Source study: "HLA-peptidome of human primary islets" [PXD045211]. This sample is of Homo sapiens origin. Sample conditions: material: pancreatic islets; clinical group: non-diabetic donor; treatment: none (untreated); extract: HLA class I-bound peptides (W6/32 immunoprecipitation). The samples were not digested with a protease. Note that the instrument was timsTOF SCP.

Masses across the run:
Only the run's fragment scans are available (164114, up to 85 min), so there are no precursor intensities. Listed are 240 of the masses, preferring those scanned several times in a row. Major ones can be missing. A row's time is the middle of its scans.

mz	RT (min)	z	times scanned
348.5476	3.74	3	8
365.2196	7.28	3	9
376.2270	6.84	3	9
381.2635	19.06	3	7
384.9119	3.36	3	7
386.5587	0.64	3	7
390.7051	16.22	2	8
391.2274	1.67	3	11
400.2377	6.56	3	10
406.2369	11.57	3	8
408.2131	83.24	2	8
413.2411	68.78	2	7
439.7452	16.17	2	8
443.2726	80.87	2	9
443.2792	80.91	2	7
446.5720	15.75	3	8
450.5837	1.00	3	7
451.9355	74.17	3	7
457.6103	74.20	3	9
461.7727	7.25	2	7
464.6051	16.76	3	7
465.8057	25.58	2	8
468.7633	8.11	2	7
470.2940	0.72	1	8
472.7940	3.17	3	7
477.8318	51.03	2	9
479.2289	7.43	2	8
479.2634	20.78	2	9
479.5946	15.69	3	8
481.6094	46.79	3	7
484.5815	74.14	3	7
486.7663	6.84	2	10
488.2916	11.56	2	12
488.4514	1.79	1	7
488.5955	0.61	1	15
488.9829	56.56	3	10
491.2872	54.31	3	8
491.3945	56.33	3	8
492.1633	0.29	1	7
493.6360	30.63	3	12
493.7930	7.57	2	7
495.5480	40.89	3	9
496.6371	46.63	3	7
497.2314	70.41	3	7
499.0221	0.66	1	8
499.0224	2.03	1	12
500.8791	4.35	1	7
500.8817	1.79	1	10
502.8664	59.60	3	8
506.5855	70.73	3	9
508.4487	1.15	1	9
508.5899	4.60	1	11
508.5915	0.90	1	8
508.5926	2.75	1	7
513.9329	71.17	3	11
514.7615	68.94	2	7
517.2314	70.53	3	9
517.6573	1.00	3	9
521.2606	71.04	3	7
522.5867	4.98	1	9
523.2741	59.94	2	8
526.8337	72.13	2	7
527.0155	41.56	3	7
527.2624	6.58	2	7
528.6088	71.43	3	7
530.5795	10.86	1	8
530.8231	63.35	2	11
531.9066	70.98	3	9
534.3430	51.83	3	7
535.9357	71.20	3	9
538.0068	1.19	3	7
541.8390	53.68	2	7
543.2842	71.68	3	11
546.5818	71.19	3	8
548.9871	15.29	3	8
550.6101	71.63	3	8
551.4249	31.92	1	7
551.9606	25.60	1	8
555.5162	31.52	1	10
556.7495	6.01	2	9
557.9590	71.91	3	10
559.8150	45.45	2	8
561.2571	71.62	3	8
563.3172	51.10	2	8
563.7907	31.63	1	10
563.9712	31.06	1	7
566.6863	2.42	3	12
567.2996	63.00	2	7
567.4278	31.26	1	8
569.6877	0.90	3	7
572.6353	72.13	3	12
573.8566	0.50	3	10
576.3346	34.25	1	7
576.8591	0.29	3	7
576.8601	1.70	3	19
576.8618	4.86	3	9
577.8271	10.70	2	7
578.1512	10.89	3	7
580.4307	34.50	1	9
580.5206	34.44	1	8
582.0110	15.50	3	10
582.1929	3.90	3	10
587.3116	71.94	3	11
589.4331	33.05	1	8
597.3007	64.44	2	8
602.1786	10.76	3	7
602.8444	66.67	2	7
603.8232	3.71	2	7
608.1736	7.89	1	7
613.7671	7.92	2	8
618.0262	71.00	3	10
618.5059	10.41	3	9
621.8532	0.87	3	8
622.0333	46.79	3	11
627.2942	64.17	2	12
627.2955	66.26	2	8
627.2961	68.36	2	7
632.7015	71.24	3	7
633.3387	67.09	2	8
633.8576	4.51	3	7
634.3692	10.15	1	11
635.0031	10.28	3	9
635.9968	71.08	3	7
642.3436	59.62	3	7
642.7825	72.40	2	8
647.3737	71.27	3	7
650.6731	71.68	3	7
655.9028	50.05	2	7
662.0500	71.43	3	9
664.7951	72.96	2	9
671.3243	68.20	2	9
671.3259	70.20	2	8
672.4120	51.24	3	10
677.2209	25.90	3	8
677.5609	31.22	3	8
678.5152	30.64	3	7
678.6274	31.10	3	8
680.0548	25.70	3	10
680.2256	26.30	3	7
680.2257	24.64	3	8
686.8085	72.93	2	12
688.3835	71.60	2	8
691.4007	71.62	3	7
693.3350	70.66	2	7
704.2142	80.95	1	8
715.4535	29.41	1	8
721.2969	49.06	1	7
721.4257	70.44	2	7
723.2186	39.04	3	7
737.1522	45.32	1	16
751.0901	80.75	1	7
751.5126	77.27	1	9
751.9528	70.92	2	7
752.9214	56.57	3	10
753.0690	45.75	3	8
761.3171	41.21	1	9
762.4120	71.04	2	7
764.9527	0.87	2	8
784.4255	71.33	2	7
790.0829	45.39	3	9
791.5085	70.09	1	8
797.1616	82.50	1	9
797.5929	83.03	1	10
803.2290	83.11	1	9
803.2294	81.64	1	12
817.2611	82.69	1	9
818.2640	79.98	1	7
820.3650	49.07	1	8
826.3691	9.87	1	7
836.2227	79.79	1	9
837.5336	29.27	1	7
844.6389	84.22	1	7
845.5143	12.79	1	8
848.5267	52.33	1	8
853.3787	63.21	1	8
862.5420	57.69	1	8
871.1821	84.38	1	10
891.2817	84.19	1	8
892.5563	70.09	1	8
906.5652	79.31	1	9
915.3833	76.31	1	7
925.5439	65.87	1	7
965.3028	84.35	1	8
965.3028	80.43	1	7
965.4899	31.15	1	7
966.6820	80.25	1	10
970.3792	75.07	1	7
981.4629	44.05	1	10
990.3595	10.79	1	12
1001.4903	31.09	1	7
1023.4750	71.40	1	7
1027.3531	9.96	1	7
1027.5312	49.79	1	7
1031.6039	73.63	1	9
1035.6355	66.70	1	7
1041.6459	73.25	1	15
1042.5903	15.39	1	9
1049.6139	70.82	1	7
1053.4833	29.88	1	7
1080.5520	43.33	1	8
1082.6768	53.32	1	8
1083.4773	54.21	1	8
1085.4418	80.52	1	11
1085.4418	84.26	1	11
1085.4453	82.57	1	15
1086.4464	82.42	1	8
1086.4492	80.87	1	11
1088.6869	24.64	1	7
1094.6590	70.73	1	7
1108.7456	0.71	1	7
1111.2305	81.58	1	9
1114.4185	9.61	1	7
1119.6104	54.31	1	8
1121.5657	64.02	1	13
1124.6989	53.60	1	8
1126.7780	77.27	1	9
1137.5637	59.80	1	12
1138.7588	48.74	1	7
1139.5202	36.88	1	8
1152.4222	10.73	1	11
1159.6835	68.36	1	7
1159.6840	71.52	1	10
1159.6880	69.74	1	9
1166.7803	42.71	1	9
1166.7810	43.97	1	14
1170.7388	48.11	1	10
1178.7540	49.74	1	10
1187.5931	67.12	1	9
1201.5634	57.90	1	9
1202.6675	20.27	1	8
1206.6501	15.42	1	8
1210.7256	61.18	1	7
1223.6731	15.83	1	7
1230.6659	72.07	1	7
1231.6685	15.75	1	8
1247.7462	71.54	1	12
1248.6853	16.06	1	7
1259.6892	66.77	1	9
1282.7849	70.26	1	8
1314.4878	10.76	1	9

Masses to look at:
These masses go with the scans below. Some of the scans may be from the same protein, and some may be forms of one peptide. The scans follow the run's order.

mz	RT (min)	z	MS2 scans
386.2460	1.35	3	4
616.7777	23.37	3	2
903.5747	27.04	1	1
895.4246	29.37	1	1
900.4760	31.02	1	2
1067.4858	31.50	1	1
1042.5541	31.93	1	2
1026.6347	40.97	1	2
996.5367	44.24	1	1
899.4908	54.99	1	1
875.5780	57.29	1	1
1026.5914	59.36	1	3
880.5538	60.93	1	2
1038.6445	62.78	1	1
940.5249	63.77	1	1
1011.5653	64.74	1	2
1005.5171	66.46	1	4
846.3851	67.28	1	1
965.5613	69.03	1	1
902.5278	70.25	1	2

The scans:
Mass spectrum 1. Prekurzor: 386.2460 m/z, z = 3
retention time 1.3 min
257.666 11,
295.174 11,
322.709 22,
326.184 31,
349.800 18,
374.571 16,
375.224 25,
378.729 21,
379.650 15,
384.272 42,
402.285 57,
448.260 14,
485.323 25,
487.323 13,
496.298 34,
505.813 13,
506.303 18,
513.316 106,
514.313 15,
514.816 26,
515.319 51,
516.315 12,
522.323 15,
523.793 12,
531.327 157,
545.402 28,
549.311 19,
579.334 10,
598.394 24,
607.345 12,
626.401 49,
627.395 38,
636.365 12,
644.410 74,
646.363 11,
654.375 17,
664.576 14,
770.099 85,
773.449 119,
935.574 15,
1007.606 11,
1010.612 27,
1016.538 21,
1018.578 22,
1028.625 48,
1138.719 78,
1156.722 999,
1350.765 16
Call: RVKELEVRK - 0.99
Fragment ions:
257.666 11 <?>,
295.174 11 <?>,
322.709 22 <y5^2>,
326.184 31 <?>,
349.800 18 <?>,
374.571 16 <?>,
375.224 25 <?>,
378.729 21 <?>,
379.650 15 <?>,
384.272 42 <b3>,
402.285 57 <y3>,
448.260 14 <?>,
485.323 25 <a4>,
487.323 13 <?>,
496.298 34 <?>,
505.813 13 <b8^2>,
506.303 18 <?>,
513.316 106 <b4>,
514.313 15 <b4 isotope>,
514.816 26 <?>,
515.319 51 <?>,
516.315 12 <?>,
522.323 15 <?>,
523.793 12 <?>,
531.327 157 <y4>,
545.402 28 <?>,
549.311 19 <?>,
579.334 10 <?>,
598.394 24 <?>,
607.345 12 <?>,
626.401 49 <b5>,
627.395 38 <b5 isotope>,
636.365 12 <?>,
644.410 74 <y5>,
646.363 11 <?>,
654.375 17 <?>,
664.576 14 <?>,
770.099 85 <?>,
773.449 119 <y6>,
935.574 15 <?>,
1007.606 11 <?>,
1010.612 27 <b8>,
1016.538 21 <?>,
1018.578 22 <?>,
1028.625 48 <?>,
1138.719 78 <?>,
1156.722 999 <prec>,
1350.765 16 <?>

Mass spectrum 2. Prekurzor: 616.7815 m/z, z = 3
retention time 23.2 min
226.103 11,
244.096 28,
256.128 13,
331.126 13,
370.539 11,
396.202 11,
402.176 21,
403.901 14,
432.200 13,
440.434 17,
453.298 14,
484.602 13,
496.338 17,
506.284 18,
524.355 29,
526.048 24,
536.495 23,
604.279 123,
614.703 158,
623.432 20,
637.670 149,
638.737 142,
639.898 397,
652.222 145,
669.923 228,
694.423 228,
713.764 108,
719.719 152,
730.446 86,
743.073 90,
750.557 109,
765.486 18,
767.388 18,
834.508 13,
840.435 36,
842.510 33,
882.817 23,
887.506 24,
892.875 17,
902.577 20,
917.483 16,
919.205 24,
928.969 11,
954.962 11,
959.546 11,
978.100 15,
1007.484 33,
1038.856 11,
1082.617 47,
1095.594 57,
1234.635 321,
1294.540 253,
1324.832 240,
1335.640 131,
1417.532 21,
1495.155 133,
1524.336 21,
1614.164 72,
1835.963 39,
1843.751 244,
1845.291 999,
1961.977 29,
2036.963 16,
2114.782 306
Call: unknown

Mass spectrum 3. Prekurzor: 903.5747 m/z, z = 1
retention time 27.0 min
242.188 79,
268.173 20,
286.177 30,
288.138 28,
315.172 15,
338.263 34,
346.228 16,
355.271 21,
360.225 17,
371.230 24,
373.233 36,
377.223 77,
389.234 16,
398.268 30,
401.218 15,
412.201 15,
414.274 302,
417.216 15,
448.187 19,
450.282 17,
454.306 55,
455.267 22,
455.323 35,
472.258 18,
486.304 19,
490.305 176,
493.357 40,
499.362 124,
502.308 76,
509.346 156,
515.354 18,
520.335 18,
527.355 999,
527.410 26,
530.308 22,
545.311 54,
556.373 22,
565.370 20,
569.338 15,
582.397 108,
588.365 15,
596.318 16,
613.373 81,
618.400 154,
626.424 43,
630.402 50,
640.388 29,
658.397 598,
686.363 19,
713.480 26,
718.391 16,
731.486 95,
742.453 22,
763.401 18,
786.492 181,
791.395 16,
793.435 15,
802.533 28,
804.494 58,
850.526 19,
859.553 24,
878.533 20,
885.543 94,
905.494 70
Call: TALKIMKV - 0.99
Fragment ions:
242.188 79 <int LK>,
268.173 20 <?>,
286.177 30 <b3>,
288.138 28 <?>,
315.172 15 <?>,
338.263 34 <?>,
346.228 16 <?>,
355.271 21 <int LKI>,
360.225 17 <?>,
371.230 24 <?>,
373.233 36 <int KIM>,
377.223 77 <y3>,
389.234 16 <?>,
398.268 30 <?>,
401.218 15 <?>,
412.201 15 <?>,
414.274 302 <b4>,
417.216 15 <?>,
448.187 19 <?>,
450.282 17 <?>,
454.306 55 <?>,
455.267 22 <?>,
455.323 35 <?>,
472.258 18 <?>,
486.304 19 <int LKIM>,
490.305 176 <y4>,
493.357 40 <?>,
499.362 124 <a5>,
502.308 76 <?>,
509.346 156 <b5-H2O>,
515.354 18 <?>,
520.335 18 <?>,
527.355 999 <b5>,
527.410 26 <?>,
530.308 22 <?>,
545.311 54 <?>,
556.373 22 <?>,
565.370 20 <?>,
569.338 15 <?>,
582.397 108 <?>,
588.365 15 <?>,
596.318 16 <?>,
613.373 81 <?>,
618.400 154 <y5>,
626.424 43 <?>,
630.402 50 <a6>,
640.388 29 <b6-H2O>,
658.397 598 <b6>,
686.363 19 <?>,
713.480 26 <?>,
718.391 16 <?>,
731.486 95 <y6>,
742.453 22 <?>,
763.401 18 <?>,
786.492 181 <b7>,
791.395 16 <?>,
793.435 15 <?>,
802.533 28 <y7>,
804.494 58 <?>,
850.526 19 <?>,
859.553 24 <?>,
878.533 20 <?>,
885.543 94 <?>,
905.494 70 <?>

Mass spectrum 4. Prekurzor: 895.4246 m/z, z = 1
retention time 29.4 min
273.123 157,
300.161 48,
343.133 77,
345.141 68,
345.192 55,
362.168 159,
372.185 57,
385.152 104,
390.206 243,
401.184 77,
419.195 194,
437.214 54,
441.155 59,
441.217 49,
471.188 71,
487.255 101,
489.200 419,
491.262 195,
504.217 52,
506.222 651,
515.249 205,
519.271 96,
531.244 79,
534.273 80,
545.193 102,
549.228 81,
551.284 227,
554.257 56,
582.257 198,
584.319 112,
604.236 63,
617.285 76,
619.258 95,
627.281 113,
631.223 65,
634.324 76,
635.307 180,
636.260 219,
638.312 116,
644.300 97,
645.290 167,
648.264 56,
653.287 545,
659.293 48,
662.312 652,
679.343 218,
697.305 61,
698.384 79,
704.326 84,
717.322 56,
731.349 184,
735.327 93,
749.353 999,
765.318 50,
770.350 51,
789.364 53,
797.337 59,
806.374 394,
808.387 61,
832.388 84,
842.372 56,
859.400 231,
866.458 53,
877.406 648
Call: LEFSGQSGA - 0.99
Fragment ions:
273.123 157 <int SGQ>,
300.161 48 <?>,
343.133 77 <?>,
345.141 68 <y4-NH3>,
345.192 55 <?>,
362.168 159 <y4>,
372.185 57 <?>,
385.152 104 <?>,
390.206 243 <b3>,
401.184 77 <y5-H2O>,
419.195 194 <y5>,
437.214 54 <?>,
441.155 59 <?>,
441.217 49 <?>,
471.188 71 <?>,
487.255 101 <?>,
489.200 419 <y6-NH3>,
491.262 195 <?>,
504.217 52 <?>,
506.222 651 <y6>,
515.249 205 <?>,
519.271 96 <?>,
531.244 79 <?>,
534.273 80 <b5>,
545.193 102 <?>,
549.228 81 <?>,
551.284 227 <?>,
554.257 56 <?>,
582.257 198 <?>,
584.319 112 <?>,
604.236 63 <?>,
617.285 76 <?>,
619.258 95 <?>,
627.281 113 <?>,
631.223 65 <?>,
634.324 76 <a6>,
635.307 180 <?>,
636.260 219 <y7-NH3>,
638.312 116 <?>,
644.300 97 <b6-H2O>,
645.290 167 <b6-NH3>,
648.264 56 <?>,
653.287 545 <y7>,
659.293 48 <?>,
662.312 652 <b6>,
679.343 218 <?>,
697.305 61 <?>,
698.384 79 <?>,
704.326 84 <?>,
717.322 56 <?>,
731.349 184 <b7-H2O>,
735.327 93 <?>,
749.353 999 <b7>,
765.318 50 <y8-NH3>,
770.350 51 <?>,
789.364 53 <b8-NH3>,
797.337 59 <?>,
806.374 394 <b8>,
808.387 61 <?>,
832.388 84 <?>,
842.372 56 <?>,
859.400 231 <?>,
866.458 53 <?>,
877.406 648 <prec-H2O>

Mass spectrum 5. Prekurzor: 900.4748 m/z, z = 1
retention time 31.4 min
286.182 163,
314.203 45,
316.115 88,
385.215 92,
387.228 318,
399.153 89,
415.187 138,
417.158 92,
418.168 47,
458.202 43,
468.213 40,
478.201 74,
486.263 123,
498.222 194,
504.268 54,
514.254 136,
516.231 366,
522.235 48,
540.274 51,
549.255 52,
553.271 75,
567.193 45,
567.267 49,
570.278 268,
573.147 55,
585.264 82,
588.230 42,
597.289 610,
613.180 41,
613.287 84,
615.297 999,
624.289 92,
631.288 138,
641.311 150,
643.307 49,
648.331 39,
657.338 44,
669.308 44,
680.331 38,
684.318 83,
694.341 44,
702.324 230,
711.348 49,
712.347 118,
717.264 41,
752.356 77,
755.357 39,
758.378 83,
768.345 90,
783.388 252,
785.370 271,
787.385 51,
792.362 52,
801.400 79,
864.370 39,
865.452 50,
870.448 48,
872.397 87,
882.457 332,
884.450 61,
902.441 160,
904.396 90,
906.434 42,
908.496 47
Call: VVADETPAV - 0.99
Fragment ions:
286.182 163 <y3>,
314.203 45 <?>,
316.115 88 <int ADE>,
385.215 92 <b4>,
387.228 318 <y4>,
399.153 89 <?>,
415.187 138 <int VADE>,
417.158 92 <int ADET>,
418.168 47 <int ADET isotope>,
458.202 43 <?>,
468.213 40 <?>,
478.201 74 <?>,
486.263 123 <a5>,
498.222 194 <?>,
504.268 54 <?>,
514.254 136 <b5>,
516.231 366 <?>,
522.235 48 <?>,
540.274 51 <?>,
549.255 52 <?>,
553.271 75 <?>,
567.193 45 <?>,
567.267 49 <?>,
570.278 268 <?>,
573.147 55 <?>,
585.264 82 <?>,
588.230 42 <?>,
597.289 610 <b6-H2O>,
613.180 41 <?>,
613.287 84 <y6-H2O>,
615.297 999 <b6>,
624.289 92 <?>,
631.288 138 <y6>,
641.311 150 <?>,
643.307 49 <?>,
648.331 39 <?>,
657.338 44 <?>,
669.308 44 <?>,
680.331 38 <?>,
684.318 83 <y7-H2O>,
694.341 44 <b7-H2O>,
702.324 230 <y7>,
711.348 49 <?>,
712.347 118 <b7>,
717.264 41 <?>,
752.356 77 <?>,
755.357 39 <?>,
758.378 83 <?>,
768.345 90 <?>,
783.388 252 <b8>,
785.370 271 <?>,
787.385 51 <?>,
792.362 52 <?>,
801.400 79 <y8>,
864.370 39 <?>,
865.452 50 <?>,
870.448 48 <?>,
872.397 87 <?>,
882.457 332 <prec-H2O>,
884.450 61 <?>,
902.441 160 <?>,
904.396 90 <?>,
906.434 42 <?>,
908.496 47 <?>

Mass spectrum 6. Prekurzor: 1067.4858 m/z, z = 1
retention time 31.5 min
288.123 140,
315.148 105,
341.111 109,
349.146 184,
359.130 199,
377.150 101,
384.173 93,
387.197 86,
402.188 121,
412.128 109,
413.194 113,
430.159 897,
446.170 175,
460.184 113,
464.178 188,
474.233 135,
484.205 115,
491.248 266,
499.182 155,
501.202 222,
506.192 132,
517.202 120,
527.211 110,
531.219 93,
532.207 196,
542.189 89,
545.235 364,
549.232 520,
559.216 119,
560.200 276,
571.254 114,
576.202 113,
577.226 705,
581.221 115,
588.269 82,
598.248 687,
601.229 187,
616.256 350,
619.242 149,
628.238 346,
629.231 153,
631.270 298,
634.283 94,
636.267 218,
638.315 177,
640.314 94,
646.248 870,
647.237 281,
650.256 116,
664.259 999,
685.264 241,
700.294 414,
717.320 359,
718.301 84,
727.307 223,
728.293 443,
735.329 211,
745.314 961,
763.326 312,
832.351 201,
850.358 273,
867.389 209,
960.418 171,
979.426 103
Call: AENDFSVSQA - 0.99
Fragment ions:
288.123 140 <?>,
315.148 105 <?>,
341.111 109 <?>,
349.146 184 <?>,
359.130 199 <?>,
377.150 101 <int NDF>,
384.173 93 <?>,
387.197 86 <?>,
402.188 121 <?>,
412.128 109 <?>,
413.194 113 <?>,
430.159 897 <b4>,
446.170 175 <?>,
460.184 113 <?>,
464.178 188 <int NDFS>,
474.233 135 <?>,
484.205 115 <?>,
491.248 266 <y5>,
499.182 155 <?>,
501.202 222 <?>,
506.192 132 <int ENDF>,
517.202 120 <?>,
527.211 110 <?>,
531.219 93 <?>,
532.207 196 <?>,
542.189 89 <?>,
545.235 364 <?>,
549.232 520 <a5>,
559.216 119 <b5-H2O>,
560.200 276 <b5-NH3>,
571.254 114 <?>,
576.202 113 <?>,
577.226 705 <b5>,
581.221 115 <?>,
588.269 82 <?>,
598.248 687 <?>,
601.229 187 <?>,
616.256 350 <?>,
619.242 149 <?>,
628.238 346 <?>,
629.231 153 <?>,
631.270 298 <?>,
634.283 94 <?>,
636.267 218 <a6>,
638.315 177 <y6>,
640.314 94 <?>,
646.248 870 <b6-H2O>,
647.237 281 <b6-NH3>,
650.256 116 <?>,
664.259 999 <b6>,
685.264 241 <?>,
700.294 414 <?>,
717.320 359 <?>,
718.301 84 <?>,
727.307 223 <?>,
728.293 443 <?>,
735.329 211 <y7-H2O>,
745.314 961 <b7-H2O>,
763.326 312 <b7>,
832.351 201 <b8-H2O>,
850.358 273 <b8>,
867.389 209 <y8>,
960.418 171 <b9-H2O>,
979.426 103 <?>

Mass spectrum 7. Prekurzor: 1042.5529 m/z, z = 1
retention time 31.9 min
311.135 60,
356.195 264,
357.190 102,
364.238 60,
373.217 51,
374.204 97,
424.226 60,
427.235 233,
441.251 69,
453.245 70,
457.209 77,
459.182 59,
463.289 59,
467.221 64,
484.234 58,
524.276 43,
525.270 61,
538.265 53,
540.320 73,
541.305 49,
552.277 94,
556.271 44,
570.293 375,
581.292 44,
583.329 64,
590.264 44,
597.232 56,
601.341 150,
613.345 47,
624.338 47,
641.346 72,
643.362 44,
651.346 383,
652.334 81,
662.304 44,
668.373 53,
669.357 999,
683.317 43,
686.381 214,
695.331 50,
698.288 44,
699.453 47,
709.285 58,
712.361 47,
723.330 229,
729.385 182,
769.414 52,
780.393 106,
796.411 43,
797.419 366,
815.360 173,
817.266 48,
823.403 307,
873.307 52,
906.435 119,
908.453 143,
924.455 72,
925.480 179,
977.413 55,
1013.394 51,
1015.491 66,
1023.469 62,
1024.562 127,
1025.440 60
Call: ELAQQVQQV - 0.99
Fragment ions:
311.135 60 <?>,
356.195 264 <y3-H2O>,
357.190 102 <?>,
364.238 60 <?>,
373.217 51 <?>,
374.204 97 <y3>,
424.226 60 <b4-H2O>,
427.235 233 <int AQQV>,
441.251 69 <int LAQQ>,
453.245 70 <?>,
457.209 77 <?>,
459.182 59 <?>,
463.289 59 <?>,
467.221 64 <?>,
484.234 58 <?>,
524.276 43 <?>,
525.270 61 <?>,
538.265 53 <?>,
540.320 73 <?>,
541.305 49 <?>,
552.277 94 <b5-H2O>,
556.271 44 <?>,
570.293 375 <b5>,
581.292 44 <?>,
583.329 64 <?>,
590.264 44 <?>,
597.232 56 <?>,
601.341 150 <y5>,
613.345 47 <?>,
624.338 47 <?>,
641.346 72 <?>,
643.362 44 <?>,
651.346 383 <b6-H2O>,
652.334 81 <b6-NH3>,
662.304 44 <?>,
668.373 53 <?>,
669.357 999 <b6>,
683.317 43 <?>,
686.381 214 <?>,
695.331 50 <?>,
698.288 44 <?>,
699.453 47 <?>,
709.285 58 <?>,
712.361 47 <y6-NH3>,
723.330 229 <?>,
729.385 182 <y6>,
769.414 52 <a7>,
780.393 106 <b7-NH3>,
796.411 43 <?>,
797.419 366 <b7>,
815.360 173 <?>,
817.266 48 <?>,
823.403 307 <?>,
873.307 52 <?>,
906.435 119 <?>,
908.453 143 <b8-NH3>,
924.455 72 <?>,
925.480 179 <b8>,
977.413 55 <?>,
1013.394 51 <?>,
1015.491 66 <?>,
1023.469 62 <?>,
1024.562 127 <prec-H2O>,
1025.440 60 <?>

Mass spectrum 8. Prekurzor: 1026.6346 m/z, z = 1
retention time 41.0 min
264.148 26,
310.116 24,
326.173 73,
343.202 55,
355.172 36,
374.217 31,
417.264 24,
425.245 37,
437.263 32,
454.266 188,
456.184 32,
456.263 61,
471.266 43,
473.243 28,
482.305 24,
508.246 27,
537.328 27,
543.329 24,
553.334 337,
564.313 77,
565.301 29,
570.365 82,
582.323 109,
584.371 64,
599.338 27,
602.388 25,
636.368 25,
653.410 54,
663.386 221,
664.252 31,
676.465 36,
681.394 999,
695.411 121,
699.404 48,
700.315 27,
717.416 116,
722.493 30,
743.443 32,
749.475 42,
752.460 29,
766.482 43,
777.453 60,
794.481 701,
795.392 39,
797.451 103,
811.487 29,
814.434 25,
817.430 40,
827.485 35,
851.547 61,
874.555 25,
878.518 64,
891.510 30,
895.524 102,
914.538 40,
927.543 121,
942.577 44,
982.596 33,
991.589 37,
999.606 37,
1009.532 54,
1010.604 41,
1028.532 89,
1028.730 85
Call: VPLDKQITI - 0.99
Fragment ions:
264.148 26 <?>,
310.116 24 <?>,
326.173 73 <int PLD>,
343.202 55 <int QIT>,
355.172 36 <?>,
374.217 31 <?>,
417.264 24 <?>,
425.245 37 <b4>,
437.263 32 <?>,
454.266 188 <int PLDK>,
456.184 32 <?>,
456.263 61 <?>,
471.266 43 <?>,
473.243 28 <?>,
482.305 24 <?>,
508.246 27 <?>,
537.328 27 <?>,
543.329 24 <?>,
553.334 337 <b5>,
564.313 77 <?>,
565.301 29 <?>,
570.365 82 <?>,
582.323 109 <int PLDKQ>,
584.371 64 <y5-H2O>,
599.338 27 <?>,
602.388 25 <y5>,
636.368 25 <?>,
653.410 54 <?>,
663.386 221 <b6-H2O>,
664.252 31 <?>,
676.465 36 <?>,
681.394 999 <b6>,
695.411 121 <int PLDKQI>,
699.404 48 <y6-H2O>,
700.315 27 <?>,
717.416 116 <y6>,
722.493 30 <?>,
743.443 32 <?>,
749.475 42 <?>,
752.460 29 <?>,
766.482 43 <a7>,
777.453 60 <b7-NH3>,
794.481 701 <b7>,
795.392 39 <?>,
797.451 103 <?>,
811.487 29 <?>,
814.434 25 <?>,
817.430 40 <?>,
827.485 35 <?>,
851.547 61 <?>,
874.555 25 <?>,
878.518 64 <?>,
891.510 30 <?>,
895.524 102 <b8>,
914.538 40 <?>,
927.543 121 <y8>,
942.577 44 <?>,
982.596 33 <?>,
991.589 37 <?>,
999.606 37 <?>,
1009.532 54 <?>,
1010.604 41 <?>,
1028.532 89 <?>,
1028.730 85 <?>

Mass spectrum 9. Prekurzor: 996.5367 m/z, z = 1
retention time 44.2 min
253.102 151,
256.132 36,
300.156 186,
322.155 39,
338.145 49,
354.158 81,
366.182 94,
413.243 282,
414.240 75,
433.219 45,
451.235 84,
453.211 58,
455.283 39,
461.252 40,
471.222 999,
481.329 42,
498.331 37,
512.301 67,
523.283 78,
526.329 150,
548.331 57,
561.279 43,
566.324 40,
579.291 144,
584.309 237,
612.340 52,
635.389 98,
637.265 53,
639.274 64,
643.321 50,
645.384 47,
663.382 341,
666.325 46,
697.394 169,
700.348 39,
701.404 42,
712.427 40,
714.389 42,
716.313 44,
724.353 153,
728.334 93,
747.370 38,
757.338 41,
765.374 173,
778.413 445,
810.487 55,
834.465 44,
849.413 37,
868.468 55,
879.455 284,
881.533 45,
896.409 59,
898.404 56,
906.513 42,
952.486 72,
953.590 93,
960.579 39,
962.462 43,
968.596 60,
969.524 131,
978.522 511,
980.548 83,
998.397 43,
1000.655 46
Call: DALLIHDTV - 0.99
Fragment ions:
253.102 151 <?>,
256.132 36 <?>,
300.156 186 <b3>,
322.155 39 <?>,
338.145 49 <?>,
354.158 81 <?>,
366.182 94 <int IHD>,
413.243 282 <b4>,
414.240 75 <b4 isotope>,
433.219 45 <?>,
451.235 84 <?>,
453.211 58 <y4-H2O>,
455.283 39 <?>,
461.252 40 <?>,
471.222 999 <y4>,
481.329 42 <?>,
498.331 37 <a5>,
512.301 67 <?>,
523.283 78 <?>,
526.329 150 <b5>,
548.331 57 <?>,
561.279 43 <?>,
566.324 40 <?>,
579.291 144 <?>,
584.309 237 <y5>,
612.340 52 <?>,
635.389 98 <a6>,
637.265 53 <?>,
639.274 64 <?>,
643.321 50 <?>,
645.384 47 <b6-H2O>,
663.382 341 <b6>,
666.325 46 <?>,
697.394 169 <y6>,
700.348 39 <?>,
701.404 42 <?>,
712.427 40 <?>,
714.389 42 <?>,
716.313 44 <?>,
724.353 153 <?>,
728.334 93 <?>,
747.370 38 <?>,
757.338 41 <?>,
765.374 173 <?>,
778.413 445 <b7>,
810.487 55 <y7>,
834.465 44 <?>,
849.413 37 <?>,
868.468 55 <?>,
879.455 284 <b8>,
881.533 45 <y8>,
896.409 59 <?>,
898.404 56 <?>,
906.513 42 <?>,
952.486 72 <?>,
953.590 93 <?>,
960.579 39 <?>,
962.462 43 <?>,
968.596 60 <?>,
969.524 131 <?>,
978.522 511 <prec-H2O>,
980.548 83 <?>,
998.397 43 <?>,
1000.655 46 <?>

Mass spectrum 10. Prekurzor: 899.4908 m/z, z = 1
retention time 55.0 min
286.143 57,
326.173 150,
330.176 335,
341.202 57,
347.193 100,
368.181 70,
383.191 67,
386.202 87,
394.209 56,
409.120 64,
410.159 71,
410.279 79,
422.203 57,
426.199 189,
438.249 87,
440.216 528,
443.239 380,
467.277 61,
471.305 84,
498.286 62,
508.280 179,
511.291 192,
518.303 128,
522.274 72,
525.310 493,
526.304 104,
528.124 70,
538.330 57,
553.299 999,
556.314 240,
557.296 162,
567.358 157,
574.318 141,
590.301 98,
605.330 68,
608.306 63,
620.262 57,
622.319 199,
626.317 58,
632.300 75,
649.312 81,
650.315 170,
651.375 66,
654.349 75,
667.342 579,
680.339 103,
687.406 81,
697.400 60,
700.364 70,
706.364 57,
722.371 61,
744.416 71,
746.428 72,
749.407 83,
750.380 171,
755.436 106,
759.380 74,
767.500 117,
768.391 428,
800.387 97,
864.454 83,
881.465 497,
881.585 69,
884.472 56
Call: DPLGGLNTI - 0.99
Fragment ions:
286.143 57 <?>,
326.173 150 <b3>,
330.176 335 <?>,
341.202 57 <?>,
347.193 100 <y3>,
368.181 70 <?>,
383.191 67 <b4>,
386.202 87 <int GLNT>,
394.209 56 <?>,
409.120 64 <?>,
410.159 71 <?>,
410.279 79 <?>,
422.203 57 <b5-H2O>,
426.199 189 <?>,
438.249 87 <?>,
440.216 528 <b5>,
443.239 380 <?>,
467.277 61 <?>,
471.305 84 <?>,
498.286 62 <?>,
508.280 179 <?>,
511.291 192 <?>,
518.303 128 <?>,
522.274 72 <?>,
525.310 493 <a6>,
526.304 104 <a6 isotope>,
528.124 70 <?>,
538.330 57 <?>,
553.299 999 <b6>,
556.314 240 <y6-H2O>,
557.296 162 <y6-NH3>,
567.358 157 <?>,
574.318 141 <y6>,
590.301 98 <?>,
605.330 68 <?>,
608.306 63 <?>,
620.262 57 <?>,
622.319 199 <?>,
626.317 58 <?>,
632.300 75 <?>,
649.312 81 <?>,
650.315 170 <b7-NH3>,
651.375 66 <?>,
654.349 75 <?>,
667.342 579 <b7>,
680.339 103 <?>,
687.406 81 <y7>,
697.400 60 <?>,
700.364 70 <?>,
706.364 57 <?>,
722.371 61 <?>,
744.416 71 <?>,
746.428 72 <?>,
749.407 83 <?>,
750.380 171 <b8-H2O>,
755.436 106 <?>,
759.380 74 <?>,
767.500 117 <?>,
768.391 428 <b8>,
800.387 97 <?>,
864.454 83 <?>,
881.465 497 <prec-H2O>,
881.585 69 <?>,
884.472 56 <?>

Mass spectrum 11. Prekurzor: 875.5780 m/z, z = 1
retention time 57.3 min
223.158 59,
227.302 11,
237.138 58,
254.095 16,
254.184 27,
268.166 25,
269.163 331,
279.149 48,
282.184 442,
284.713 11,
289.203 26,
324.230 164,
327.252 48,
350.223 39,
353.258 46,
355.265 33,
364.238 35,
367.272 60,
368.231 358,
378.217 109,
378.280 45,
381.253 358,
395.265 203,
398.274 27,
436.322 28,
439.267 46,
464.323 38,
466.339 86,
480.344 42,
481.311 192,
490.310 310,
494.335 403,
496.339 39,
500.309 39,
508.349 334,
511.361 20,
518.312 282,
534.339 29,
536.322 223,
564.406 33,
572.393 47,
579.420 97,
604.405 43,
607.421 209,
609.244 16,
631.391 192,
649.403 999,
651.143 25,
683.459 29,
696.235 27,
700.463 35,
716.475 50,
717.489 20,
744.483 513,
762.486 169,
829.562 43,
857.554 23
Call: LLPAIVHI - 0.99
Fragment ions:
223.158 59 <?>,
227.302 11 <?>,
237.138 58 <int VH>,
254.095 16 <?>,
254.184 27 <?>,
268.166 25 <?>,
269.163 331 <y2>,
279.149 48 <?>,
282.184 442 <int LPA>,
284.713 11 <?>,
289.203 26 <?>,
324.230 164 <b3>,
327.252 48 <?>,
350.223 39 <y3-H2O>,
353.258 46 <?>,
355.265 33 <?>,
364.238 35 <?>,
367.272 60 <a4>,
368.231 358 <y3>,
378.217 109 <?>,
378.280 45 <?>,
381.253 358 <int PAIV>,
395.265 203 <b4>,
398.274 27 <?>,
436.322 28 <?>,
439.267 46 <?>,
464.323 38 <?>,
466.339 86 <?>,
480.344 42 <?>,
481.311 192 <y4>,
490.310 310 <?>,
494.335 403 <?>,
496.339 39 <?>,
500.309 39 <?>,
508.349 334 <b5>,
511.361 20 <?>,
518.312 282 <int PAIVH>,
534.339 29 <?>,
536.322 223 <?>,
564.406 33 <?>,
572.393 47 <?>,
579.420 97 <a6>,
604.405 43 <?>,
607.421 209 <b6>,
609.244 16 <?>,
631.391 192 <?>,
649.403 999 <y6>,
651.143 25 <?>,
683.459 29 <?>,
696.235 27 <?>,
700.463 35 <?>,
716.475 50 <a7>,
717.489 20 <a7 isotope>,
744.483 513 <b7>,
762.486 169 <y7>,
829.562 43 <?>,
857.554 23 <prec-H2O>

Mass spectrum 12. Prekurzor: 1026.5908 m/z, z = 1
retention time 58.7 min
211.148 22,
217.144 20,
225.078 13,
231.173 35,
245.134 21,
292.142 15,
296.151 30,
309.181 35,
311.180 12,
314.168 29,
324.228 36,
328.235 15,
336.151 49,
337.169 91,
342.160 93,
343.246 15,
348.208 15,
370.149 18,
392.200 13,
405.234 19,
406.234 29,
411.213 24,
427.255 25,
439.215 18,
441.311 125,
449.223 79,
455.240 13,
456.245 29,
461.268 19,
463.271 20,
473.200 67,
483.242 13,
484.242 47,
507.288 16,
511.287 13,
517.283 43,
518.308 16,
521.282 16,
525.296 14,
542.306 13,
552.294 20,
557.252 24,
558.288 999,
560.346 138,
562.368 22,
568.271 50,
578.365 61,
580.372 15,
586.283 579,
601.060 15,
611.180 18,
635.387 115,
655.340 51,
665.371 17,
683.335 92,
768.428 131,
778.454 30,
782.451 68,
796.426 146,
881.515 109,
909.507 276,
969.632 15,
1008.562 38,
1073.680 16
Call: MLFGHPLLV - 0.99
Fragment ions:
211.148 22 <int PL>,
217.144 20 <a2>,
225.078 13 <?>,
231.173 35 <y2>,
245.134 21 <b2>,
292.142 15 <int GHP>,
296.151 30 <?>,
309.181 35 <?>,
311.180 12 <?>,
314.168 29 <?>,
324.228 36 <int PLL>,
328.235 15 <?>,
336.151 49 <?>,
337.169 91 <?>,
342.160 93 <int FGH>,
343.246 15 <?>,
348.208 15 <int HPL>,
370.149 18 <?>,
392.200 13 <b3>,
405.234 19 <?>,
406.234 29 <?>,
411.213 24 <?>,
427.255 25 <?>,
439.215 18 <int FGHP>,
441.311 125 <y4>,
449.223 79 <b4>,
455.240 13 <int LFGH>,
456.245 29 <?>,
461.268 19 <?>,
463.271 20 <?>,
473.200 67 <?>,
483.242 13 <?>,
484.242 47 <?>,
507.288 16 <?>,
511.287 13 <?>,
517.283 43 <?>,
518.308 16 <?>,
521.282 16 <?>,
525.296 14 <?>,
542.306 13 <?>,
552.294 20 <?>,
557.252 24 <?>,
558.288 999 <a5>,
560.346 138 <?>,
562.368 22 <?>,
568.271 50 <b5-H2O>,
578.365 61 <y5>,
580.372 15 <?>,
586.283 579 <b5>,
601.060 15 <?>,
611.180 18 <?>,
635.387 115 <y6>,
655.340 51 <a6>,
665.371 17 <?>,
683.335 92 <b6>,
768.428 131 <a7>,
778.454 30 <?>,
782.451 68 <y7>,
796.426 146 <b7>,
881.515 109 <a8>,
909.507 276 <b8>,
969.632 15 <?>,
1008.562 38 <prec-H2O>,
1073.680 16 <?>

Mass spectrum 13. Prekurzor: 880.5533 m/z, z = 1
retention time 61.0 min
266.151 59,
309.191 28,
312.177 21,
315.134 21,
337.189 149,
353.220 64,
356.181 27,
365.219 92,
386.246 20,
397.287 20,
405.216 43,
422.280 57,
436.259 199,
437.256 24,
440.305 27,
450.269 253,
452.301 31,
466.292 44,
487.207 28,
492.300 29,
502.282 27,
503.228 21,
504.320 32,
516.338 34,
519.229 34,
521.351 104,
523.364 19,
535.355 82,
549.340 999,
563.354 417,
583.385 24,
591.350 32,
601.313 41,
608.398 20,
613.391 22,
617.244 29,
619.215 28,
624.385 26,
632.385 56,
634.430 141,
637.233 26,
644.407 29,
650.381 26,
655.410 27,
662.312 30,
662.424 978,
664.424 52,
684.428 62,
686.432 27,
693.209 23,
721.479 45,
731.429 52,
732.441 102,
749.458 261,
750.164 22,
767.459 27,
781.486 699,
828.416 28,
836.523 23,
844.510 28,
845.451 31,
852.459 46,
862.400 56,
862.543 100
Call: VPPAALISI - 0.99
Fragment ions:
266.151 59 <int PPA>,
309.191 28 <?>,
312.177 21 <?>,
315.134 21 <?>,
337.189 149 <int PPAA>,
353.220 64 <int PAAL>,
356.181 27 <?>,
365.219 92 <b4>,
386.246 20 <?>,
397.287 20 <?>,
405.216 43 <?>,
422.280 57 <?>,
436.259 199 <b5>,
437.256 24 <b5 isotope>,
440.305 27 <?>,
450.269 253 <int PPAAL>,
452.301 31 <?>,
466.292 44 <?>,
487.207 28 <?>,
492.300 29 <?>,
502.282 27 <?>,
503.228 21 <?>,
504.320 32 <?>,
516.338 34 <y5>,
519.229 34 <?>,
521.351 104 <a6>,
523.364 19 <?>,
535.355 82 <?>,
549.340 999 <b6>,
563.354 417 <int PPAALI>,
583.385 24 <?>,
591.350 32 <?>,
601.313 41 <?>,
608.398 20 <?>,
613.391 22 <?>,
617.244 29 <?>,
619.215 28 <?>,
624.385 26 <?>,
632.385 56 <?>,
634.430 141 <a7>,
637.233 26 <?>,
644.407 29 <b7-H2O>,
650.381 26 <?>,
655.410 27 <?>,
662.312 30 <?>,
662.424 978 <b7>,
664.424 52 <?>,
684.428 62 <y7>,
686.432 27 <?>,
693.209 23 <?>,
721.479 45 <?>,
731.429 52 <?>,
732.441 102 <?>,
749.458 261 <b8>,
750.164 22 <?>,
767.459 27 <?>,
781.486 699 <y8>,
828.416 28 <?>,
836.523 23 <?>,
844.510 28 <?>,
845.451 31 <?>,
852.459 46 <?>,
862.400 56 <?>,
862.543 100 <prec-H2O>

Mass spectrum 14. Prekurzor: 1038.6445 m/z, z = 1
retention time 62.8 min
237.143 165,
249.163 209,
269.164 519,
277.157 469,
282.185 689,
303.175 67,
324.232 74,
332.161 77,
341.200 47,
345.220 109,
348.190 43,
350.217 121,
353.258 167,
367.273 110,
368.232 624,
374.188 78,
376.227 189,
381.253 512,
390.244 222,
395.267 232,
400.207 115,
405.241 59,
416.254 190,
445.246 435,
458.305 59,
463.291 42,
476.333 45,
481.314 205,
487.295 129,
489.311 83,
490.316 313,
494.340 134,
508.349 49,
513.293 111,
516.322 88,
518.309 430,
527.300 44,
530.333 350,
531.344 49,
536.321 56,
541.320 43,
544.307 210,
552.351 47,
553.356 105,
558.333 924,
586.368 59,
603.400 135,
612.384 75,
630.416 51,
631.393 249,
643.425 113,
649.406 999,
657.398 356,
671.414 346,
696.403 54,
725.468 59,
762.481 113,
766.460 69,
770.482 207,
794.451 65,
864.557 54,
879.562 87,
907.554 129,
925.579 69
Compared with scan 11, the neutral mass is about 163.07 Da heavier. Shared peaks include scan 11's y2, y3, y4, y6 and y7. Shifted by that mass: that scan's b3 to 487.295 (b4 here), b4 to 558.333 (b5 here), b5 to 671.414 (b6 here), b6 to 770.482 (b7 here), b7 to 907.554 (b8 here).
Call: YLLPAIVHI - 0.99
Fragment ions:
237.143 165 <?>,
249.163 209 <a2>,
269.164 519 <y2>,
277.157 469 <b2>,
282.185 689 <int LPA>,
303.175 67 <?>,
324.232 74 <int LLP>,
332.161 77 <?>,
341.200 47 <?>,
345.220 109 <?>,
348.190 43 <?>,
350.217 121 <y3-H2O>,
353.258 167 <?>,
367.273 110 <?>,
368.232 624 <y3>,
374.188 78 <?>,
376.227 189 <?>,
381.253 512 <int PAIV>,
390.244 222 <b3>,
395.267 232 <int LLPA>,
400.207 115 <?>,
405.241 59 <?>,
416.254 190 <?>,
445.246 435 <?>,
458.305 59 <?>,
463.291 42 <?>,
476.333 45 <?>,
481.314 205 <y4>,
487.295 129 <b4>,
489.311 83 <?>,
490.316 313 <?>,
494.340 134 <?>,
508.349 49 <?>,
513.293 111 <?>,
516.322 88 <?>,
518.309 430 <int PAIVH>,
527.300 44 <?>,
530.333 350 <a5>,
531.344 49 <a5 isotope>,
536.321 56 <?>,
541.320 43 <?>,
544.307 210 <?>,
552.351 47 <y5>,
553.356 105 <?>,
558.333 924 <b5>,
586.368 59 <?>,
603.400 135 <?>,
612.384 75 <?>,
630.416 51 <?>,
631.393 249 <?>,
643.425 113 <a6>,
649.406 999 <y6>,
657.398 356 <?>,
671.414 346 <b6>,
696.403 54 <?>,
725.468 59 <?>,
762.481 113 <y7>,
766.460 69 <?>,
770.482 207 <b7>,
794.451 65 <?>,
864.557 54 <?>,
879.562 87 <a8>,
907.554 129 <b8>,
925.579 69 <?>

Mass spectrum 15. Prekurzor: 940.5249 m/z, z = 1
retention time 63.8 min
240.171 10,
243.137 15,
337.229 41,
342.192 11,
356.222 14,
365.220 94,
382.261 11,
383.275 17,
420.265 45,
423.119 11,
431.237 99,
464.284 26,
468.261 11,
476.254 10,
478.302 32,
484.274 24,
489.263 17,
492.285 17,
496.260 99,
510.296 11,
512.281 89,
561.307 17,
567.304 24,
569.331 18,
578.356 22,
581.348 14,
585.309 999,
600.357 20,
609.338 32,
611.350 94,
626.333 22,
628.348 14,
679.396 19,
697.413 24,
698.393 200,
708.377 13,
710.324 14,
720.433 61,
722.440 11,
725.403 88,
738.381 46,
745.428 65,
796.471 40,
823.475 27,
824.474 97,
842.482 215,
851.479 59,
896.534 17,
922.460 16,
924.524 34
Call: LELPGPLMA - 0.99
Fragment ions:
240.171 10 <?>,
243.137 15 <b2>,
337.229 41 <?>,
342.192 11 <int PLM>,
356.222 14 <b3>,
365.220 94 <int LPGP>,
382.261 11 <?>,
383.275 17 <?>,
420.265 45 <?>,
423.119 11 <?>,
431.237 99 <y4>,
464.284 26 <?>,
468.261 11 <?>,
476.254 10 <?>,
478.302 32 <?>,
484.274 24 <?>,
489.263 17 <?>,
492.285 17 <b5-H2O>,
496.260 99 <int PGPLM>,
510.296 11 <b5>,
512.281 89 <?>,
561.307 17 <?>,
567.304 24 <?>,
569.331 18 <?>,
578.356 22 <?>,
581.348 14 <?>,
585.309 999 <y6>,
600.357 20 <?>,
609.338 32 <?>,
611.350 94 <?>,
626.333 22 <?>,
628.348 14 <?>,
679.396 19 <?>,
697.413 24 <?>,
698.393 200 <y7>,
708.377 13 <?>,
710.324 14 <?>,
720.433 61 <b7>,
722.440 11 <?>,
725.403 88 <?>,
738.381 46 <?>,
745.428 65 <?>,
796.471 40 <?>,
823.475 27 <a8>,
824.474 97 <?>,
842.482 215 <?>,
851.479 59 <b8>,
896.534 17 <?>,
922.460 16 <?>,
924.524 34 <?>

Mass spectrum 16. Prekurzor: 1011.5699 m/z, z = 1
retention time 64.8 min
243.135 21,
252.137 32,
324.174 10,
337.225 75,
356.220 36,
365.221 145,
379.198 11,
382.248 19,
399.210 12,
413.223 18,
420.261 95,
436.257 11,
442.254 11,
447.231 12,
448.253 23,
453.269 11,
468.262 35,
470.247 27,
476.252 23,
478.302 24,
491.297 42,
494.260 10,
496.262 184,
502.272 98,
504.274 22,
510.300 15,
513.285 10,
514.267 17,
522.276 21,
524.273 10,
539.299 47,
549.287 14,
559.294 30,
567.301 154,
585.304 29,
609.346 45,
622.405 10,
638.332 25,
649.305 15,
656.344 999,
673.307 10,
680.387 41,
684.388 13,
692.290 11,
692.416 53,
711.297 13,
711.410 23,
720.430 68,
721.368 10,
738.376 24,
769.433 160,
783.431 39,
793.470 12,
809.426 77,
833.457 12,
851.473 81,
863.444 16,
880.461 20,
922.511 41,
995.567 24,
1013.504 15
Compared with scan 15, the neutral mass is about 71.04 Da heavier. The peaks in common include scan 15's b2, b3, b5, b7 and b8. Moved by the same mass: scan 15's y4 to 502.272 (y5 here), y6 to 656.344 (y7 here), y7 to 769.433 (y8 here).
Call: LELPGPLMAA - 0.99
Fragment ions:
243.135 21 <b2>,
252.137 32 <int PGP>,
324.174 10 <?>,
337.225 75 <?>,
356.220 36 <b3>,
365.221 145 <int LPGP>,
379.198 11 <?>,
382.248 19 <?>,
399.210 12 <int GPLM>,
413.223 18 <int PLMA>,
420.261 95 <?>,
436.257 11 <?>,
442.254 11 <?>,
447.231 12 <?>,
448.253 23 <?>,
453.269 11 <b4>,
468.262 35 <?>,
470.247 27 <?>,
476.252 23 <?>,
478.302 24 <?>,
491.297 42 <?>,
494.260 10 <?>,
496.262 184 <int PGPLM>,
502.272 98 <y5>,
504.274 22 <?>,
510.300 15 <b5>,
513.285 10 <?>,
514.267 17 <?>,
522.276 21 <?>,
524.273 10 <?>,
539.299 47 <?>,
549.287 14 <?>,
559.294 30 <y6>,
567.301 154 <int PGPLMA>,
585.304 29 <?>,
609.346 45 <?>,
622.405 10 <?>,
638.332 25 <?>,
649.305 15 <?>,
656.344 999 <y7>,
673.307 10 <?>,
680.387 41 <?>,
684.388 13 <?>,
692.290 11 <?>,
692.416 53 <?>,
711.297 13 <?>,
711.410 23 <?>,
720.430 68 <b7>,
721.368 10 <?>,
738.376 24 <?>,
769.433 160 <y8>,
783.431 39 <?>,
793.470 12 <?>,
809.426 77 <?>,
833.457 12 <b8-H2O>,
851.473 81 <b8>,
863.444 16 <?>,
880.461 20 <y9-H2O>,
922.511 41 <b9>,
995.567 24 <?>,
1013.504 15 <?>

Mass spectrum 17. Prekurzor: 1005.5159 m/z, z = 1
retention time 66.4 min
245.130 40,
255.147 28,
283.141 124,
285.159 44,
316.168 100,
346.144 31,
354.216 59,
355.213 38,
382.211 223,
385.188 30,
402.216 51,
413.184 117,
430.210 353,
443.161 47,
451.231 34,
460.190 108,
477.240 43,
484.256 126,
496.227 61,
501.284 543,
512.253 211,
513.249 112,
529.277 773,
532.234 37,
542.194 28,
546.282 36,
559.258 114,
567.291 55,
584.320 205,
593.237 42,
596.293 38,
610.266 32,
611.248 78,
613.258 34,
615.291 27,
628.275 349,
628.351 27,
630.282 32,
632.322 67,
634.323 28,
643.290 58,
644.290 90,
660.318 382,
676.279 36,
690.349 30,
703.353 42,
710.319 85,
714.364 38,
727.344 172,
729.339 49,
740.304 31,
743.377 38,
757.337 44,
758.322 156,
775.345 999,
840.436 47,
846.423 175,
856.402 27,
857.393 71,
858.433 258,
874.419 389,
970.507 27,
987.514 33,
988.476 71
Call: FPANVMDVI - 0.99
Fragment ions:
245.130 40 <b2>,
255.147 28 <?>,
283.141 124 <int PAN>,
285.159 44 <int ANV>,
316.168 100 <b3>,
346.144 31 <int VMD>,
354.216 59 <?>,
355.213 38 <?>,
382.211 223 <int PANV>,
385.188 30 <?>,
402.216 51 <a4>,
413.184 117 <b4-NH3>,
430.210 353 <b4>,
443.161 47 <?>,
451.231 34 <?>,
460.190 108 <int NVMD>,
477.240 43 <y4>,
484.256 126 <?>,
496.227 61 <?>,
501.284 543 <a5>,
512.253 211 <b5-NH3>,
513.249 112 <int PANVM>,
529.277 773 <b5>,
532.234 37 <?>,
542.194 28 <?>,
546.282 36 <?>,
559.258 114 <?>,
567.291 55 <?>,
584.320 205 <?>,
593.237 42 <?>,
596.293 38 <?>,
610.266 32 <?>,
611.248 78 <?>,
613.258 34 <?>,
615.291 27 <?>,
628.275 349 <int PANVMD>,
628.351 27 <?>,
630.282 32 <?>,
632.322 67 <a6>,
634.323 28 <?>,
643.290 58 <b6-NH3>,
644.290 90 <?>,
660.318 382 <b6>,
676.279 36 <?>,
690.349 30 <y6>,
703.353 42 <?>,
710.319 85 <?>,
714.364 38 <?>,
727.344 172 <?>,
729.339 49 <?>,
740.304 31 <?>,
743.377 38 <y7-H2O>,
757.337 44 <b7-H2O>,
758.322 156 <b7-NH3>,
775.345 999 <b7>,
840.436 47 <y8-H2O>,
846.423 175 <a8>,
856.402 27 <b8-H2O>,
857.393 71 <b8-NH3>,
858.433 258 <y8>,
874.419 389 <b8>,
970.507 27 <?>,
987.514 33 <prec-H2O>,
988.476 71 <prec-NH3>

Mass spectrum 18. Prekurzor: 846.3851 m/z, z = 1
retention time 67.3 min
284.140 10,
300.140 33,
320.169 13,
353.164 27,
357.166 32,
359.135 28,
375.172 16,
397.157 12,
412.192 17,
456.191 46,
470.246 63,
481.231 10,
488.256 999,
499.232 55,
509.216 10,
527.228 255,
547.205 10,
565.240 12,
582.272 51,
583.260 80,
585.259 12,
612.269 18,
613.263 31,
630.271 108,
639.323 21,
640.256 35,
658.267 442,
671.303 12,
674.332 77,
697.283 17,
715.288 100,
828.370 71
Call: DGWPAMGI - 0.99
Fragment ions:
284.140 10 <int WP>,
300.140 33 <int PAM>,
320.169 13 <y3>,
353.164 27 <?>,
357.166 32 <int PAMG>,
359.135 28 <b3>,
375.172 16 <?>,
397.157 12 <?>,
412.192 17 <?>,
456.191 46 <b4>,
470.246 63 <?>,
481.231 10 <?>,
488.256 999 <y5>,
499.232 55 <a5>,
509.216 10 <b5-H2O>,
527.228 255 <b5>,
547.205 10 <?>,
565.240 12 <?>,
582.272 51 <?>,
583.260 80 <?>,
585.259 12 <?>,
612.269 18 <?>,
613.263 31 <?>,
630.271 108 <a6>,
639.323 21 <?>,
640.256 35 <b6-H2O>,
658.267 442 <b6>,
671.303 12 <?>,
674.332 77 <y6>,
697.283 17 <b7-H2O>,
715.288 100 <b7>,
828.370 71 <prec-H2O>

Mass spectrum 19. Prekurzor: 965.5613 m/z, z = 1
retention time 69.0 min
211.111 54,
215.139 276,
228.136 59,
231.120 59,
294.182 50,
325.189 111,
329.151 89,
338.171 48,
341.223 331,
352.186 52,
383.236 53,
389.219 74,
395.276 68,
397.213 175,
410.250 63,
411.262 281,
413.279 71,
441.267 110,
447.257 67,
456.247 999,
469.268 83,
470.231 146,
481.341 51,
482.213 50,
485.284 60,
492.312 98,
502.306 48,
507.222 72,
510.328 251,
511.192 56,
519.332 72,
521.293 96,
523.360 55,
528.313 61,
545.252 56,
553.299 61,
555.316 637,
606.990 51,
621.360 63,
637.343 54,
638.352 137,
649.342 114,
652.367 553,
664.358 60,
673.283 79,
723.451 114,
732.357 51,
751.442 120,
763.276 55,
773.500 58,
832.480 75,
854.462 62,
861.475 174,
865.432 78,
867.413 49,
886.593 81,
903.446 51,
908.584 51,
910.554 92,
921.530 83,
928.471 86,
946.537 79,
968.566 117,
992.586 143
Call: NLLDVPVPV - 0.99
Fragment ions:
211.111 54 <?>,
215.139 276 <y2>,
228.136 59 <b2>,
231.120 59 <?>,
294.182 50 <int PVP>,
325.189 111 <?>,
329.151 89 <?>,
338.171 48 <?>,
341.223 331 <b3>,
352.186 52 <?>,
383.236 53 <?>,
389.219 74 <?>,
395.276 68 <?>,
397.213 175 <?>,
410.250 63 <?>,
411.262 281 <y4>,
413.279 71 <?>,
441.267 110 <int LLDV>,
447.257 67 <?>,
456.247 999 <b4>,
469.268 83 <?>,
470.231 146 <?>,
481.341 51 <?>,
482.213 50 <?>,
485.284 60 <?>,
492.312 98 <?>,
502.306 48 <?>,
507.222 72 <?>,
510.328 251 <y5>,
511.192 56 <?>,
519.332 72 <?>,
521.293 96 <?>,
523.360 55 <?>,
528.313 61 <?>,
545.252 56 <?>,
553.299 61 <?>,
555.316 637 <b5>,
606.990 51 <?>,
621.360 63 <?>,
637.343 54 <?>,
638.352 137 <?>,
649.342 114 <?>,
652.367 553 <b6>,
664.358 60 <?>,
673.283 79 <?>,
723.451 114 <a7>,
732.357 51 <?>,
751.442 120 <b7>,
763.276 55 <?>,
773.500 58 <?>,
832.480 75 <?>,
854.462 62 <?>,
861.475 174 <?>,
865.432 78 <?>,
867.413 49 <?>,
886.593 81 <?>,
903.446 51 <?>,
908.584 51 <?>,
910.554 92 <?>,
921.530 83 <?>,
928.471 86 <?>,
946.537 79 <?>,
968.566 117 <?>,
992.586 143 <?>

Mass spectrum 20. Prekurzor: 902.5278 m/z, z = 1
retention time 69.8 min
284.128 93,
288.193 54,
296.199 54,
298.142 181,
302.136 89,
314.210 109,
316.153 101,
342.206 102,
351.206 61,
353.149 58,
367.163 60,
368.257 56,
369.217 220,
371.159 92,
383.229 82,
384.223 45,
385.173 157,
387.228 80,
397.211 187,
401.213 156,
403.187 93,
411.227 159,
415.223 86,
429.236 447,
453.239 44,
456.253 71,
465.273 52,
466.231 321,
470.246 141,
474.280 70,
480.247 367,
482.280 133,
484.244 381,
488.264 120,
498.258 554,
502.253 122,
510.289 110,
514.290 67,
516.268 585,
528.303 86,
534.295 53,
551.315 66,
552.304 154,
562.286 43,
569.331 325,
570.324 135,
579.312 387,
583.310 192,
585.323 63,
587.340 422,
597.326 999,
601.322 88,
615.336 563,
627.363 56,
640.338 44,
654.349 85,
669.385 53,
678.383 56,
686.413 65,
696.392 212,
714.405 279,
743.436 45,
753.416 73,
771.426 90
Call: SLLDSVVGL - 0.99
Fragment ions:
284.128 93 <int DSV-H2O>,
288.193 54 <y3>,
296.199 54 <?>,
298.142 181 <int LDS-H2O>,
302.136 89 <int DSV>,
314.210 109 <b3>,
316.153 101 <int LDS>,
342.206 102 <int LLD>,
351.206 61 <?>,
353.149 58 <?>,
367.163 60 <?>,
368.257 56 <?>,
369.217 220 <?>,
371.159 92 <?>,
383.229 82 <?>,
384.223 45 <?>,
385.173 157 <?>,
387.228 80 <?>,
397.211 187 <?>,
401.213 156 <?>,
403.187 93 <?>,
411.227 159 <b4-H2O>,
415.223 86 <int LDSV>,
429.236 447 <b4>,
453.239 44 <?>,
456.253 71 <?>,
465.273 52 <?>,
466.231 321 <?>,
470.246 141 <?>,
474.280 70 <?>,
480.247 367 <?>,
482.280 133 <?>,
484.244 381 <?>,
488.264 120 <?>,
498.258 554 <b5-H2O>,
502.253 122 <?>,
510.289 110 <?>,
514.290 67 <?>,
516.268 585 <b5>,
528.303 86 <?>,
534.295 53 <?>,
551.315 66 <?>,
552.304 154 <?>,
562.286 43 <?>,
569.331 325 <?>,
570.324 135 <?>,
579.312 387 <?>,
583.310 192 <?>,
585.323 63 <?>,
587.340 422 <a6>,
597.326 999 <b6-H2O>,
601.322 88 <?>,
615.336 563 <b6>,
627.363 56 <?>,
640.338 44 <?>,
654.349 85 <?>,
669.385 53 <?>,
678.383 56 <?>,
686.413 65 <a7>,
696.392 212 <b7-H2O>,
714.405 279 <b7>,
743.436 45 <a8>,
753.416 73 <b8-H2O>,
771.426 90 <b8>

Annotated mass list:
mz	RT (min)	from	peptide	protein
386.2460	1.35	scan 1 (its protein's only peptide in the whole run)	RVKELEVRK	NDUFB5 (rests on one peptide)
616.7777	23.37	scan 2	unlabelled	-
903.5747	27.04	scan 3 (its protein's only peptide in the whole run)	TALKIMKV	MLX (rests on one peptide)
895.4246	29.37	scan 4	LEFSGQSGA	SON
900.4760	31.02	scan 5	VVADETPAV	ABCF1
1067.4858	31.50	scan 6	AENDFSVSQA	ABCF1
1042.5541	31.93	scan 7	ELAQQVQQV	DDX5 (or a close relative)
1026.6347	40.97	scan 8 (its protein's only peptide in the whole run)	VPLDKQITI	GNL3 (rests on one peptide)
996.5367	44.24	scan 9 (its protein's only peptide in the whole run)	DALLIHDTV	DHX58 (rests on one peptide)
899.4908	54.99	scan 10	DPLGGLNTI	DNM1L
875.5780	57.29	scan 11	LLPAIVHI	DDX5 (or a close relative)
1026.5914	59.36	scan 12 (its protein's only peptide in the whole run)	MLFGHPLLV	USP11 (rests on one peptide)
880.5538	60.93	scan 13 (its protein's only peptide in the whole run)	VPPAALISI	TBL1XR1 (or a close relative) (rests on one peptide)
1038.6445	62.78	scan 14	YLLPAIVHI	DDX5 (or a close relative)
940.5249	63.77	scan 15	LELPGPLMA	SON
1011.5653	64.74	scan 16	LELPGPLMAA	SON
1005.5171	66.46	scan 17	FPANVMDVI	DDX5
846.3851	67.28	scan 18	DGWPAMGI	DDX5
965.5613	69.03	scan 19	NLLDVPVPV	DNM1L
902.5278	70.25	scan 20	SLLDSVVGL	VIRMA

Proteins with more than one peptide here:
- Scans 4, 15 and 16: 3 peptides of Protein SON (SON, P18583). These scans cover residues 594-603 and 606-614 of its 2426 residues.
- Scans 5 and 6: 2 peptides of ATP-binding cassette sub-family F member 1 (ABCF1, Q8NE71). These scans cover residues 280-289 and 369-377 of its 845 residues.
- Scans 7, 11, 14, 17 and 18: 5 peptides of Probable ATP-dependent RNA helicase DDX5 (DDX5, P17844). These scans cover residues 101-109, 148-156, 178-186 and 364-371 of its 614 residues. 3 of the peptides could also come from a close relative.
- Scans 10 and 19: 2 peptides of Dynamin-1-like protein (DNM1L, O00429). These scans cover residues 382-390 and 624-632 of its 736 residues.